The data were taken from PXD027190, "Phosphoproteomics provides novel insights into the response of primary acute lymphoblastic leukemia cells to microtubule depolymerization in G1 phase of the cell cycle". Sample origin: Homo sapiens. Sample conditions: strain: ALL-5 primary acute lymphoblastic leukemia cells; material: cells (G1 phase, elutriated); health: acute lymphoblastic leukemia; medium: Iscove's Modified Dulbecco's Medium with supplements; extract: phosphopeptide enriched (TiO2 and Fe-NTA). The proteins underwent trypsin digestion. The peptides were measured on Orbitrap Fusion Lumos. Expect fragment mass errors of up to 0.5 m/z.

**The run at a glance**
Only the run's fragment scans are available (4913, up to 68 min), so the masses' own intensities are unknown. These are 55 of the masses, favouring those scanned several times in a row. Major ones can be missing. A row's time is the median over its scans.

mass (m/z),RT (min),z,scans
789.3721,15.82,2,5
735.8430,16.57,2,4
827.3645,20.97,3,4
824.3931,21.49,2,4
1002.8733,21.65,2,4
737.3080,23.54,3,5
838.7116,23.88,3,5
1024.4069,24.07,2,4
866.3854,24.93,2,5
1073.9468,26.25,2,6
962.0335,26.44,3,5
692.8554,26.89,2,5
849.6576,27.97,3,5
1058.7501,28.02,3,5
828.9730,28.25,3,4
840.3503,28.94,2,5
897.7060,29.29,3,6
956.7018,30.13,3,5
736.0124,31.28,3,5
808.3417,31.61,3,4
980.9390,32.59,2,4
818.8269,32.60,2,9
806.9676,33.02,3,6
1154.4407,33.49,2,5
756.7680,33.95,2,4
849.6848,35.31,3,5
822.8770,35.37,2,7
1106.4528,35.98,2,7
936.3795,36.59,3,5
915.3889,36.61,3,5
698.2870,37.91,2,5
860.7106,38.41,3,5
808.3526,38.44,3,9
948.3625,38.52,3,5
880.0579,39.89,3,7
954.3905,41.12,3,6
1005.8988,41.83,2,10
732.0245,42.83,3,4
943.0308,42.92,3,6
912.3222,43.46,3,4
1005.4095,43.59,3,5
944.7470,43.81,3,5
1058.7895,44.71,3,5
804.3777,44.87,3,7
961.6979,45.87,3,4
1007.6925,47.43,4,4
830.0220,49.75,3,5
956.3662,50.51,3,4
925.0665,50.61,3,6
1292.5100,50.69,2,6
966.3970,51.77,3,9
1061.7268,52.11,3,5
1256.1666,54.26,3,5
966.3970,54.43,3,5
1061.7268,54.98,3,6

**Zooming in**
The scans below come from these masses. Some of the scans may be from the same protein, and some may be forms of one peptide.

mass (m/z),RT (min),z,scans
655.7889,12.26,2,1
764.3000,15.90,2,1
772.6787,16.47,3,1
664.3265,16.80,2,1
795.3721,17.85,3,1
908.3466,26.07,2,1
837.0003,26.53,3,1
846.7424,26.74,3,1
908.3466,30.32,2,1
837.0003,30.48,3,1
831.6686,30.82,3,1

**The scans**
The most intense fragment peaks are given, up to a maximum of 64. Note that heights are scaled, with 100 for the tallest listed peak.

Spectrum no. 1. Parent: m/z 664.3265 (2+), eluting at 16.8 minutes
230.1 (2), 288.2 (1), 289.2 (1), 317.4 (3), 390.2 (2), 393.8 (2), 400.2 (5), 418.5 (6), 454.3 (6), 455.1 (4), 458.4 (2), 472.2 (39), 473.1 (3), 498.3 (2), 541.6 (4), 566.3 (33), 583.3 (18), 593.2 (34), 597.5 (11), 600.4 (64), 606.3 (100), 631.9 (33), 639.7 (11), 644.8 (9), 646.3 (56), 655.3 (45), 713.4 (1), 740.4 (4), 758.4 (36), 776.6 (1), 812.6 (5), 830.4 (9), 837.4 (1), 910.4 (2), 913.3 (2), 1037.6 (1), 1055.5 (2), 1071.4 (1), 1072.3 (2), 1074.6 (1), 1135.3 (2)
Candidates, best first:
1) [TMT6plex]-STPSSS[Phospho]PSLR - 65%
2) [TMT6plex]-STPS[Phospho]SSPSLR - 15%
3) [TMT6plex]-ST[Phospho]PSSSPSLR - 10%
4) [TMT6plex]-STPSS[Phospho]SPSLR - 5%
Same sequence; the site is what is uncertain.
Fragment matches under the best match:
| m/z | ion |
|---|---|
| 317.4 | b_1 |
| 400.2 | b_2-H2O |
| 418.5 | b_2 |
| 454.3 | y_4-H2O |
| 472.2 | y_4 |
| 473.1 | y_4 isotope |
| 541.6 | y_5-H3PO4 |
| 639.7 | y_5 |
| 655.3 | prec-H2O++ |
| 758.4 | b_6-H3PO4 |
| 812.6 | y_8-H3PO4 |
| 910.4 | y_8 |

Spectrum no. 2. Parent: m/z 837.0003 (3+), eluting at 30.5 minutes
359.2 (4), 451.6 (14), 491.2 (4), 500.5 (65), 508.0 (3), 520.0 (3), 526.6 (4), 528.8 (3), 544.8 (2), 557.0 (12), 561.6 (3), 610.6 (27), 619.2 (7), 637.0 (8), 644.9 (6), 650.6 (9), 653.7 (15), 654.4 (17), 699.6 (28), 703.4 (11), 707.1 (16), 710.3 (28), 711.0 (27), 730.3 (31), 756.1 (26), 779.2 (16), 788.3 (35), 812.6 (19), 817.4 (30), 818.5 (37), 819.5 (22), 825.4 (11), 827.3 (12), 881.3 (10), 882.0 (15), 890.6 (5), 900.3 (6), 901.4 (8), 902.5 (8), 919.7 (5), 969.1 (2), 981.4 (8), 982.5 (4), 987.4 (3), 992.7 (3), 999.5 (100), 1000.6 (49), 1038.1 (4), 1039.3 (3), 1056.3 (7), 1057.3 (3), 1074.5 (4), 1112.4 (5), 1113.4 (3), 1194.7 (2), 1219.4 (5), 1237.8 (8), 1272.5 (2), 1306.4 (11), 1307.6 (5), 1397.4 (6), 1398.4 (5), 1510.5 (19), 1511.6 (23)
Candidates, best first:
1) [TMT6plex]-TAS[Phospho]DTDSSYC[Carbamidomethyl]IPTAGM[Oxidation]S[Phospho]PSR - 60%
2) [TMT6plex]-T[Phospho]ASDTDSSYC[Carbamidomethyl]IPTAGM[Oxidation]S[Phospho]PSR - 25%
3) [TMT6plex]-TASDT[Phospho]DSSYC[Carbamidomethyl]IPTAGM[Oxidation]S[Phospho]PSR - 10%
Same sequence; the site is what is uncertain.
Fragment matches under the best match:
| m/z | ion |
|---|---|
| 359.2 | y_3 |
| 451.6 | y_8++ or y_9-H3PO4++ |
| 500.5 | y_9++ |
| 508.0 | y_10-H3PO4++ |
| 557.0 | y_10++ |
| 637.0 | y_11++ |
| 650.6 | b_10-H3PO4++ |
| 699.6 | b_10++ |
| 703.4 | y_7-H3PO4 |
| 707.1 | b_11-H3PO4++ |
| 730.3 | y_6 |
| 756.1 | b_11++ |
| 881.3 | b_14-H2O++ |
| 890.6 | b_14++ |
| 900.3 | b_6 |
| 901.4 | y_9-H3PO4 |
| 981.4 | y_9-H2O |
| 982.5 | y_9-H2O isotope |
| 987.4 | b_7 |
| 999.5 | y_9 |
| 1000.6 | y_9 isotope |
| 1074.5 | b_8 |
| 1112.4 | y_10 |
| 1113.4 | y_10 isotope |
| 1219.4 | b_9-H2O |
| 1272.5 | y_11 |
| 1397.4 | b_10 |
| 1398.4 | b_10 isotope |
| 1510.5 | b_11 |
| 1511.6 | y_14-H3PO4 |

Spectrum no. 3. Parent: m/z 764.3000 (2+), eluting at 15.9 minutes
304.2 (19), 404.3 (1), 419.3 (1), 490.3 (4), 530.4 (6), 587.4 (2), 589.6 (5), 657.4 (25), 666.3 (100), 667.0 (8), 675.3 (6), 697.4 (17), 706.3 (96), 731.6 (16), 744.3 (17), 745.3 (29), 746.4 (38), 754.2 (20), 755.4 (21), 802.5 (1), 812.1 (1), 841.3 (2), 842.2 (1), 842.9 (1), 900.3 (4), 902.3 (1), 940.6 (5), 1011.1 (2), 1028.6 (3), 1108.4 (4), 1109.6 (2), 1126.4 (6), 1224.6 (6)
Candidates, best first:
1) [TMT6plex]-SSGS[Phospho]GS[Phospho]SVADER - 40%
2) [TMT6plex]-SSGS[Phospho]GSS[Phospho]VADER - 25%
3) [TMT6plex]-S[Phospho]SGSGS[Phospho]SVADER - 10%
4) [TMT6plex]-SS[Phospho]GSGS[Phospho]SVADER - 10%
Same sequence; the site is what is uncertain.
Fragment matches under the best match:
| m/z | ion |
|---|---|
| 304.2 | y_2 |
| 404.3 | b_2 |
| 419.3 | y_3 |
| 490.3 | y_4 |
| 530.4 | b_4-H3PO4 |
| 587.4 | b_5-H3PO4 |
| 589.6 | y_5 |
| 657.4 | a_5 |
| 745.3 | y_7-H3PO4 |
| 754.2 | b_6-H3PO4 |
| 755.4 | prec-H2O++ |
| 802.5 | y_8-H3PO4 |
| 841.3 | b_7-H3PO4 |
| 900.3 | y_8 |
| 940.6 | b_8-H3PO4 |
| 1126.4 | b_10-H3PO4 |
| 1224.6 | b_10 |

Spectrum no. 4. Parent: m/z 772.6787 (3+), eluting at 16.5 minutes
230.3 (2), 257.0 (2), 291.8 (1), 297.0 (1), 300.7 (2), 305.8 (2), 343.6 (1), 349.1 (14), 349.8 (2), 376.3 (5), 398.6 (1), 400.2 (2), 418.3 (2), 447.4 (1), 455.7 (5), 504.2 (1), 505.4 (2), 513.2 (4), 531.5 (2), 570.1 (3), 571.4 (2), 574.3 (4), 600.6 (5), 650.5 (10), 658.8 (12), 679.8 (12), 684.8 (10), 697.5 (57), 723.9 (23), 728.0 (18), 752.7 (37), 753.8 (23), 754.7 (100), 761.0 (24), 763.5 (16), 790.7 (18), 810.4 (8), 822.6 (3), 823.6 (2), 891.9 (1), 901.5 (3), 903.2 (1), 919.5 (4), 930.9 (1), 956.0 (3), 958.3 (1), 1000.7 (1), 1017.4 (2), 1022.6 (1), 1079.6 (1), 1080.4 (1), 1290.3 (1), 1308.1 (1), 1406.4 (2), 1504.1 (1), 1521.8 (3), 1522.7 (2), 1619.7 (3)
Candidates, best first:
1) [TMT6plex]-STSS[Phospho]ETDC[Carbamidomethyl]NDNVPSHK[TMT6plex] - 80%
2) [TMT6plex]-STS[Phospho]SETDC[Carbamidomethyl]NDNVPSHK[TMT6plex] - 10%
3) [TMT6plex]-STSSET[Phospho]DC[Carbamidomethyl]NDNVPSHK[TMT6plex] - 5%
Same sequence; the site is what is uncertain.
Fragment matches under the best match:
| m/z | ion |
|---|---|
| 349.1 | y_4++ |
| 376.3 | y_1 |
| 574.3 | b_4-H3PO4 |
| 600.6 | y_3 |
| 650.5 | y_9++ |
| 697.5 | y_4 |
| 761.0 | b_11++ |
| 919.5 | b_7-H3PO4 |
| 1017.4 | b_7 |
| 1079.6 | b_8-H3PO4 |
| 1406.4 | b_10 |
| 1521.8 | b_12-H3PO4 |
| 1522.7 | b_12-H3PO4 isotope |
| 1619.7 | b_12 |

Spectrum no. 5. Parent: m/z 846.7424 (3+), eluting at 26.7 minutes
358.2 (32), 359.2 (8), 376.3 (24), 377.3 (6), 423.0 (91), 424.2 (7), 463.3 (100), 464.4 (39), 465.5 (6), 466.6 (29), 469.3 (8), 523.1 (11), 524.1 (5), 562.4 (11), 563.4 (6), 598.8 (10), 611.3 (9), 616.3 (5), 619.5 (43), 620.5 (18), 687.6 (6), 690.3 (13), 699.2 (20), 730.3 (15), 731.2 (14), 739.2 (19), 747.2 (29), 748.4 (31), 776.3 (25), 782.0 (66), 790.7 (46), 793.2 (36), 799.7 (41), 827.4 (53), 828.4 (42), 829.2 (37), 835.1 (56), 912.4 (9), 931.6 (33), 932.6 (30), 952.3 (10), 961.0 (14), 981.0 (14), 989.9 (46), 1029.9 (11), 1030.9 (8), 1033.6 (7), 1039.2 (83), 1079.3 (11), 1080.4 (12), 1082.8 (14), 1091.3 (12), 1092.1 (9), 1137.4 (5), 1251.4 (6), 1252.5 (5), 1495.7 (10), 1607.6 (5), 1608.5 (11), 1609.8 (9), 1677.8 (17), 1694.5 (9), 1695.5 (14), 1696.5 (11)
Candidates, best first:
1) [TMT6plex]-QPSS[Phospho]PSGEGDGGELSPQGVSK[TMT6plex] - 70%
2) [TMT6plex]-QPS[Phospho]SPSGEGDGGELSPQGVSK[TMT6plex] - 20%
3) [TMT6plex]-QPSSPS[Phospho]GEGDGGELSPQGVSK[TMT6plex] - 10%
Same sequence; the site is what is uncertain.
Fragment matches under the best match:
| m/z | ion |
|---|---|
| 358.2 | b_1 |
| 359.2 | b_1 isotope |
| 376.3 | y_1 |
| 377.3 | y_1 isotope |
| 423.0 | y_6++ |
| 463.3 | y_2 |
| 464.4 | y_2 isotope |
| 523.1 | y_8++ |
| 562.4 | y_3 |
| 611.3 | b_4-H3PO4 |
| 616.3 | y_10++ |
| 619.5 | y_4 |
| 620.5 | y_4 isotope |
| 699.2 | b_13-H3PO4++ |
| 730.3 | y_13++ |
| 931.6 | y_7 |
| 989.9 | b_19-H3PO4++ or y_18-H2O++ |
| 1029.9 | b_19-H2O++ or b_19-NH3++ |
| 1079.3 | b_8 |
| 1091.3 | y_20++ |
| 1251.4 | b_10 |
| 1252.5 | b_10 isotope |
| 1607.6 | b_14 |

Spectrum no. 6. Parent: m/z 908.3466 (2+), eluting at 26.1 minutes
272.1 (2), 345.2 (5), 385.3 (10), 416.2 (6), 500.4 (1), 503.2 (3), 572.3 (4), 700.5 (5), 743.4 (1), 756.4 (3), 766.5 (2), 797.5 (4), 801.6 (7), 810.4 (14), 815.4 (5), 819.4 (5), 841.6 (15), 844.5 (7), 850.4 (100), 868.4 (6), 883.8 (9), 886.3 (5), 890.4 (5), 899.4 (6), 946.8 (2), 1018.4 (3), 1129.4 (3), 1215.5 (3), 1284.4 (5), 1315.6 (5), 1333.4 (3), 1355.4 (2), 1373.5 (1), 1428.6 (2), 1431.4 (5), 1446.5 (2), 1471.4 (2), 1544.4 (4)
Candidates, best first:
1) [TMT6plex]-DASS[Phospho]QDC[Carbamidomethyl]Y[Phospho]DIPR - 95%
Fragment matches:
| m/z | ion |
|---|---|
| 272.1 | y_2 |
| 345.2 | b_1 |
| 385.3 | y_3 |
| 416.2 | b_2 |
| 500.4 | y_4 |
| 503.2 | b_3 |
| 572.3 | b_4-H3PO4 |
| 743.4 | y_5 |
| 815.4 | b_6-H3PO4 |
| 886.3 | y_6-NH3 |
| 899.4 | prec-H2O++ |
| 1018.4 | y_7 |
| 1129.4 | y_8-NH3 |
| 1215.5 | y_9-H3PO4 |
| 1333.4 | b_9-H3PO4 |
| 1373.5 | y_11-H3PO4 |
| 1431.4 | b_9 |
| 1446.5 | b_10-H3PO4 |
| 1471.4 | y_11 |
| 1544.4 | b_10 |

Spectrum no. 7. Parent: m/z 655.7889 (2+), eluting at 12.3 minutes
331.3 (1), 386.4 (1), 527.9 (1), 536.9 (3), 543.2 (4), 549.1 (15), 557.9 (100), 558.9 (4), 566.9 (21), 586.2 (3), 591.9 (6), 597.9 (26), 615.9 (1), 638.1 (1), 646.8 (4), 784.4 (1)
Candidates, best first:
1) [TMT6plex]-RSIS[Phospho]ESS[Phospho]R - 30%
2) [TMT6plex]-RSIS[Phospho]ES[Phospho]SR - 30%
3) [TMT6plex]-RS[Phospho]ISESS[Phospho]R - 15%
4) [TMT6plex]-RS[Phospho]ISES[Phospho]SR - 15%
Same sequence; the site is what is uncertain.
Fragment matches under the best match:
| m/z | ion |
|---|---|
| 557.9 | y_4 |
| 558.9 | y_4 isotope |
| 586.2 | b_3 |
| 646.8 | prec-H2O++ |
| 784.4 | b_5-H3PO4 |

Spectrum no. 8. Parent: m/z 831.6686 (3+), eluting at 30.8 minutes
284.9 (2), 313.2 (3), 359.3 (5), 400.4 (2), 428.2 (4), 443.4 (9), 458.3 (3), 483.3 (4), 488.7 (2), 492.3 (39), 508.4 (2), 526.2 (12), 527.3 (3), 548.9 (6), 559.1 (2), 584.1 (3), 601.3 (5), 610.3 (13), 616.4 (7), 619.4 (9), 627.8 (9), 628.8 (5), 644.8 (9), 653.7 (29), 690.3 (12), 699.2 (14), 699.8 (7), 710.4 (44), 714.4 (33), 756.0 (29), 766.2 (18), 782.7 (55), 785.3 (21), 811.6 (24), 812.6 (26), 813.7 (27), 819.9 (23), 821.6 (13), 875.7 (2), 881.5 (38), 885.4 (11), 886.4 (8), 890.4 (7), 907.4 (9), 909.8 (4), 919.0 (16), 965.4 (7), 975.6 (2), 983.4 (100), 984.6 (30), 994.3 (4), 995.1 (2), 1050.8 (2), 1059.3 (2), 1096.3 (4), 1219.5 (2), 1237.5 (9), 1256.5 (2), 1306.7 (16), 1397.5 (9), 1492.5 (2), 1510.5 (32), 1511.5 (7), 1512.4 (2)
Candidates, best first:
1) [TMT6plex]-TASDTDSSY[Phospho]C[Carbamidomethyl]IPTAGMS[Phospho]PSR - 75%
2) [TMT6plex]-T[Phospho]ASDTDSSYC[Carbamidomethyl]IPTAGMS[Phospho]PSR - 5%
Same sequence; the site is what is uncertain.
Fragment matches under the best match:
| m/z | ion |
|---|---|
| 359.3 | y_3 |
| 428.2 | y_4-H3PO4 |
| 443.4 | y_9-H3PO4++ |
| 492.3 | y_9++ |
| 526.2 | y_4 |
| 527.3 | y_4 isotope |
| 548.9 | y_10++ |
| 559.1 | y_5-H3PO4 |
| 619.4 | b_9++ |
| 690.3 | b_10-H2O++ |
| 699.2 | b_10++ |
| 714.4 | y_6 |
| 756.0 | b_11++ |
| 785.3 | y_7 |
| 881.5 | b_14-H2O++ |
| 885.4 | y_9-H3PO4 |
| 907.4 | b_7 |
| 909.8 | b_15-H2O++ |
| 919.0 | b_15++ |
| 965.4 | y_9-H2O |
| 983.4 | y_9 |
| 1096.3 | y_10 |
| 1237.5 | b_9 |
| 1256.5 | y_11 |
| 1397.5 | b_10 |
| 1492.5 | b_11-H2O |
| 1510.5 | b_11 |
| 1511.5 | b_11 isotope |

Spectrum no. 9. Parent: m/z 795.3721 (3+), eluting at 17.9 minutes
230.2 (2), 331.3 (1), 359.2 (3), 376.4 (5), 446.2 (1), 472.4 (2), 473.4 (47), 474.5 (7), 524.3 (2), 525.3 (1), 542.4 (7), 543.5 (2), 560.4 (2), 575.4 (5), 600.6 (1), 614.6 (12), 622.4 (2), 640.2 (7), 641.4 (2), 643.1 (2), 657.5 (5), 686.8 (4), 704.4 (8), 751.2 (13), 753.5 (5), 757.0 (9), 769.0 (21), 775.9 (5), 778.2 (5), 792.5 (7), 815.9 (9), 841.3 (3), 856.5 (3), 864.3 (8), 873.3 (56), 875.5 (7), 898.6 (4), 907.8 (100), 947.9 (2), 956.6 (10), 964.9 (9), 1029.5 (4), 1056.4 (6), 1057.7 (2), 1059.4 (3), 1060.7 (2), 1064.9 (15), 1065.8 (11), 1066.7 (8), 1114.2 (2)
Candidates, best first:
1) [TMT6plex]-ESEEGNPVRGSEEDS[Phospho]PK[TMT6plex] - 99%
Fragment matches:
| m/z | ion |
|---|---|
| 331.3 | a_1 |
| 359.2 | b_1 |
| 376.4 | y_1 |
| 473.4 | y_2 |
| 474.5 | y_2 isotope |
| 542.4 | y_3-H3PO4 |
| 543.5 | y_3-H3PO4 isotope |
| 575.4 | b_3 |
| 614.6 | b_9++ |
| 704.4 | b_4 |
| 751.2 | b_12++ |
| 815.9 | b_13++ |
| 856.5 | y_14-H3PO4++ |
| 864.3 | b_14-H2O++ |
| 873.3 | b_14++ |
| 875.5 | b_6 |
| 907.8 | b_15-H3PO4++ |
| 956.6 | b_15++ |
| 964.9 | y_16-H3PO4++ |

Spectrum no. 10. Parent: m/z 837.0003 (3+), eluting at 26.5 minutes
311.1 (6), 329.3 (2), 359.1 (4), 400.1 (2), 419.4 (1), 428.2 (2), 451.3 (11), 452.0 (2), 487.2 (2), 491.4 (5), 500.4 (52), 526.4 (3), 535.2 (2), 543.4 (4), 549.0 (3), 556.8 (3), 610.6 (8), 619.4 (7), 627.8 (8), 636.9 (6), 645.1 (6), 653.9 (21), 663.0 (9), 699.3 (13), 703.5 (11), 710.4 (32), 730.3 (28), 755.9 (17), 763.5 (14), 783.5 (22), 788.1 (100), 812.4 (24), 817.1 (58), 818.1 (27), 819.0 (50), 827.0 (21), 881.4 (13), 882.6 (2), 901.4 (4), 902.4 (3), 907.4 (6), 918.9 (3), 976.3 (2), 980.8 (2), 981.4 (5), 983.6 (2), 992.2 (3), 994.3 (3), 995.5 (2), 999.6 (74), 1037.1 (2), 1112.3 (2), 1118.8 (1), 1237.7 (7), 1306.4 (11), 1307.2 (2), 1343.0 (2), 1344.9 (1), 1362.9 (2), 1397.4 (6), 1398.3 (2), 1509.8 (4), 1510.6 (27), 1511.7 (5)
Candidates, best first:
1) [TMT6plex]-TASDTDSSY[Phospho]C[Carbamidomethyl]IPTAGM[Oxidation]S[Phospho]PSR - 75%
2) [TMT6plex]-TAS[Phospho]DTDSSYC[Carbamidomethyl]IPTAGM[Oxidation]S[Phospho]PSR - 10%
Same sequence; the site is what is uncertain.
Fragment matches under the best match:
| m/z | ion |
|---|---|
| 359.1 | y_3 |
| 451.3 | y_9-H3PO4++ |
| 500.4 | y_9++ |
| 526.4 | y_4 |
| 556.8 | y_10++ |
| 627.8 | y_11-H2O++ |
| 636.9 | y_11++ |
| 699.3 | b_10++ |
| 703.5 | y_7-H3PO4 |
| 730.3 | y_6 |
| 755.9 | b_11++ |
| 783.5 | y_7-H2O |
| 881.4 | b_14-H2O++ |
| 901.4 | y_9-H3PO4 |
| 907.4 | b_7 |
| 918.9 | b_15++ |
| 981.4 | y_9-H2O |
| 999.6 | y_9 |
| 1237.7 | b_9 |
| 1510.6 | b_11 |
| 1511.7 | b_11 isotope |

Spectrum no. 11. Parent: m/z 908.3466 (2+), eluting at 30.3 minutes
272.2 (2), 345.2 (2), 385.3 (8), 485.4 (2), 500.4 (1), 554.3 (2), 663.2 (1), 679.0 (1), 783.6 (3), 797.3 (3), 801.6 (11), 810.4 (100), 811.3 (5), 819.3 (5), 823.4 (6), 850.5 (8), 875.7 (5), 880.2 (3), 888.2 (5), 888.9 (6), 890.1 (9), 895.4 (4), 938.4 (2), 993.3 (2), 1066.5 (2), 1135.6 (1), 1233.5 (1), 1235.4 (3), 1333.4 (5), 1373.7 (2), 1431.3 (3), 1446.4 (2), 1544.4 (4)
Same precursor as scan 6, but 4 min later. A modification may sit on another residue here, which would move the fragments between the two sites. Recurring here: that scan's b_1, b_9, b_10, y_2 and y_3.
Candidates, best first:
1) [TMT6plex]-DAS[Phospho]S[Phospho]QDC[Carbamidomethyl]YDIPR - 99%
Fragment matches:
| m/z | ion |
|---|---|
| 272.2 | y_2 |
| 345.2 | b_1 |
| 385.3 | y_3 |
| 485.4 | b_3-H3PO4 |
| 663.2 | y_5 |
| 823.4 | y_6 |
| 850.5 | a_5 |
| 895.4 | b_6-H3PO4 |
| 938.4 | y_7 |
| 993.3 | b_6 |
| 1066.5 | y_8 |
| 1135.6 | y_9-H3PO4 |
| 1333.4 | b_9-H3PO4 |
| 1431.3 | b_9 |
| 1446.4 | b_10-H3PO4 |
| 1544.4 | b_10 |

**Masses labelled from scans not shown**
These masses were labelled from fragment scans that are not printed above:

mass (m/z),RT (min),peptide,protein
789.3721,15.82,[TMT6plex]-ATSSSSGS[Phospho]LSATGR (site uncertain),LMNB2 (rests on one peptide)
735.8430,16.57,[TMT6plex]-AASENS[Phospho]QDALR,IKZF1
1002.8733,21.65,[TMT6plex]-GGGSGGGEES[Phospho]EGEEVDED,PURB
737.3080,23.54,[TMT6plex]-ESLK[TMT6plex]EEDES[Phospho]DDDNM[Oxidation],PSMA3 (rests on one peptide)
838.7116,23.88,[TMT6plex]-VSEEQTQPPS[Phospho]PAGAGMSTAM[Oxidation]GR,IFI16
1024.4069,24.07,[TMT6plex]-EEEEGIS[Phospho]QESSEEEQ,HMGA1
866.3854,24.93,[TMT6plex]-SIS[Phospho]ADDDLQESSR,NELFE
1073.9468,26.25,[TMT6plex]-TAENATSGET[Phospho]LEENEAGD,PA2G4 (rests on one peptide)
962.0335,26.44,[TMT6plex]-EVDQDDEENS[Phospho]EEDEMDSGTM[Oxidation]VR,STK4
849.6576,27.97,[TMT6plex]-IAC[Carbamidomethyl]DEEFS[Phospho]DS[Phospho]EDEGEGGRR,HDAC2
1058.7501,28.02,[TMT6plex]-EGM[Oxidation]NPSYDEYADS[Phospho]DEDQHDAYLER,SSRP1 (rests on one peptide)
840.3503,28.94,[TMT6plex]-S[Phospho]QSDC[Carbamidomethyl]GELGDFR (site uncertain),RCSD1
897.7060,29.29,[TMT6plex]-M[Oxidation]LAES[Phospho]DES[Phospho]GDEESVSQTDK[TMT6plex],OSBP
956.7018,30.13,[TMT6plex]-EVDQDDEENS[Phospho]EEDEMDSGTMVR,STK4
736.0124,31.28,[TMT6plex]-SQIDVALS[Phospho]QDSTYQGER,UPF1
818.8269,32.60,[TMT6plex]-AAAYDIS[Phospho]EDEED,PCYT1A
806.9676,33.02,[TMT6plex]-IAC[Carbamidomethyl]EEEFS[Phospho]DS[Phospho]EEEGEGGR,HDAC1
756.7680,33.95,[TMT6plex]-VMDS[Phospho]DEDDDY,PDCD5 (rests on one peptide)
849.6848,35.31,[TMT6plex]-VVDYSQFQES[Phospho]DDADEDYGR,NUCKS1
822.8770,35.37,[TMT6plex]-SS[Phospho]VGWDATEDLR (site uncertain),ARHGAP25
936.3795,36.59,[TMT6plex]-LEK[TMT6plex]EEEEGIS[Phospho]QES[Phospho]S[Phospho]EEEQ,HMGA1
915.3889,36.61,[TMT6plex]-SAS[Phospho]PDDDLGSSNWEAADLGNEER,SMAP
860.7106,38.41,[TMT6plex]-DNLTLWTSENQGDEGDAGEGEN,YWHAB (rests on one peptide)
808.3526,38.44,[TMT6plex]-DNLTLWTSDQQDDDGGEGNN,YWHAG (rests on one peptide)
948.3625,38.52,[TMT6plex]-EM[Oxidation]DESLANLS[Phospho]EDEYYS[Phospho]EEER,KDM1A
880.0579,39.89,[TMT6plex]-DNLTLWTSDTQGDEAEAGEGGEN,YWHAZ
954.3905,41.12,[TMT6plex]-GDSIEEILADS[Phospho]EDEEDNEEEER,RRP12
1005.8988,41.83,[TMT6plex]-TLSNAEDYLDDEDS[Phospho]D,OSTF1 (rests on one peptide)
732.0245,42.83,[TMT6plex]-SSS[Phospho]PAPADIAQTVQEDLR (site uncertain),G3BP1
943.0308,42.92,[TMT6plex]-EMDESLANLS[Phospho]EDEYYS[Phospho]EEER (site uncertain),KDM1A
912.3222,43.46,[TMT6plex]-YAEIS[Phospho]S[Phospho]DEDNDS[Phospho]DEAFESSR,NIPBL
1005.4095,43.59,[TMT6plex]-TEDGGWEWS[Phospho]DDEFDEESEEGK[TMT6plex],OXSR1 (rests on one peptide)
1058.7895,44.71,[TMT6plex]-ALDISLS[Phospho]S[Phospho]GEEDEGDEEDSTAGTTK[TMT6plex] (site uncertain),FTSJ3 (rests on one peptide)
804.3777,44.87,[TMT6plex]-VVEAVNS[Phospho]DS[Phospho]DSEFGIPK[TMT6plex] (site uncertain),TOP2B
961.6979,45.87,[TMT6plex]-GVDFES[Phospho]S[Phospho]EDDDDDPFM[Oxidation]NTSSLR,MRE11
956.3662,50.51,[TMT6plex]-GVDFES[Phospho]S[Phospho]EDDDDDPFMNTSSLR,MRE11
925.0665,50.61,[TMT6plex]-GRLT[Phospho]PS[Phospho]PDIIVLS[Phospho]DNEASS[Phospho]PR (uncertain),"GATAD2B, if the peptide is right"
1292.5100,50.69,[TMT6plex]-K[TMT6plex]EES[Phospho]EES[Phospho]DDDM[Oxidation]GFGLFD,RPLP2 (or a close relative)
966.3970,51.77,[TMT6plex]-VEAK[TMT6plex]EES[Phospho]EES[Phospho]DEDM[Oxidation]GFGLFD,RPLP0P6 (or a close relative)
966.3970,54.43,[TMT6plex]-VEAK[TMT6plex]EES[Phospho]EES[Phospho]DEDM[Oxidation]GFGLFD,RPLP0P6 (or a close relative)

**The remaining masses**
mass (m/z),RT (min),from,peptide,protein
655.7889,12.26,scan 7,[TMT6plex]-RSIS[Phospho]ESS[Phospho]R (site uncertain),PNN
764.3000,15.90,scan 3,[TMT6plex]-SSGS[Phospho]GS[Phospho]SVADER (site uncertain),GAB1
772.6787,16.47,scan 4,[TMT6plex]-STSS[Phospho]ETDC[Carbamidomethyl]NDNVPSHK[TMT6plex] (site uncertain),GAB1
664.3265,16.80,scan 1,[TMT6plex]-STPSSS[Phospho]PSLR (site uncertain),GRAMD1A
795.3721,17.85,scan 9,[TMT6plex]-ESEEGNPVRGSEEDS[Phospho]PK[TMT6plex],HTATSF1
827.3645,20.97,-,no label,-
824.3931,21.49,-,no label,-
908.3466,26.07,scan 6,[TMT6plex]-DASS[Phospho]QDC[Carbamidomethyl]Y[Phospho]DIPR,GAB1
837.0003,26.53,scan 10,[TMT6plex]-TASDTDSSY[Phospho]C[Carbamidomethyl]IPTAGM[Oxidation]S[Phospho]PSR (uncertain),"GAB1, if the peptide is right"
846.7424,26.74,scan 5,[TMT6plex]-QPSS[Phospho]PSGEGDGGELSPQGVSK[TMT6plex] (site uncertain),RFTN1
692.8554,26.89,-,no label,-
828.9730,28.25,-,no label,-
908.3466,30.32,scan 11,[TMT6plex]-DAS[Phospho]S[Phospho]QDC[Carbamidomethyl]YDIPR,GAB1
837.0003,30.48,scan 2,[TMT6plex]-TAS[Phospho]DTDSSYC[Carbamidomethyl]IPTAGM[Oxidation]S[Phospho]PSR (site uncertain),GAB1
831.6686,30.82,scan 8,[TMT6plex]-TASDTDSSY[Phospho]C[Carbamidomethyl]IPTAGMS[Phospho]PSR (uncertain),"GAB1, if the peptide is right"
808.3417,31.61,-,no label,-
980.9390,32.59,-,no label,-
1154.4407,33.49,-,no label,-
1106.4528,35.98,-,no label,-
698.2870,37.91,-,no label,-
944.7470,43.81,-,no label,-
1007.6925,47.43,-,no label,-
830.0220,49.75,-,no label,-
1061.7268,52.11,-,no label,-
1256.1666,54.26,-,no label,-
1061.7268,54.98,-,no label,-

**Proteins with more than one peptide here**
- Scans 2, 3, 4, 6 and 11: 4 peptides of GRB2-associated-binding protein 1 (GAB1, Q13480). These scans cover residues 206-221, 365-384, 399-410 and 645-656 of its 694 residues. Scans 8 and 10 may belong here too.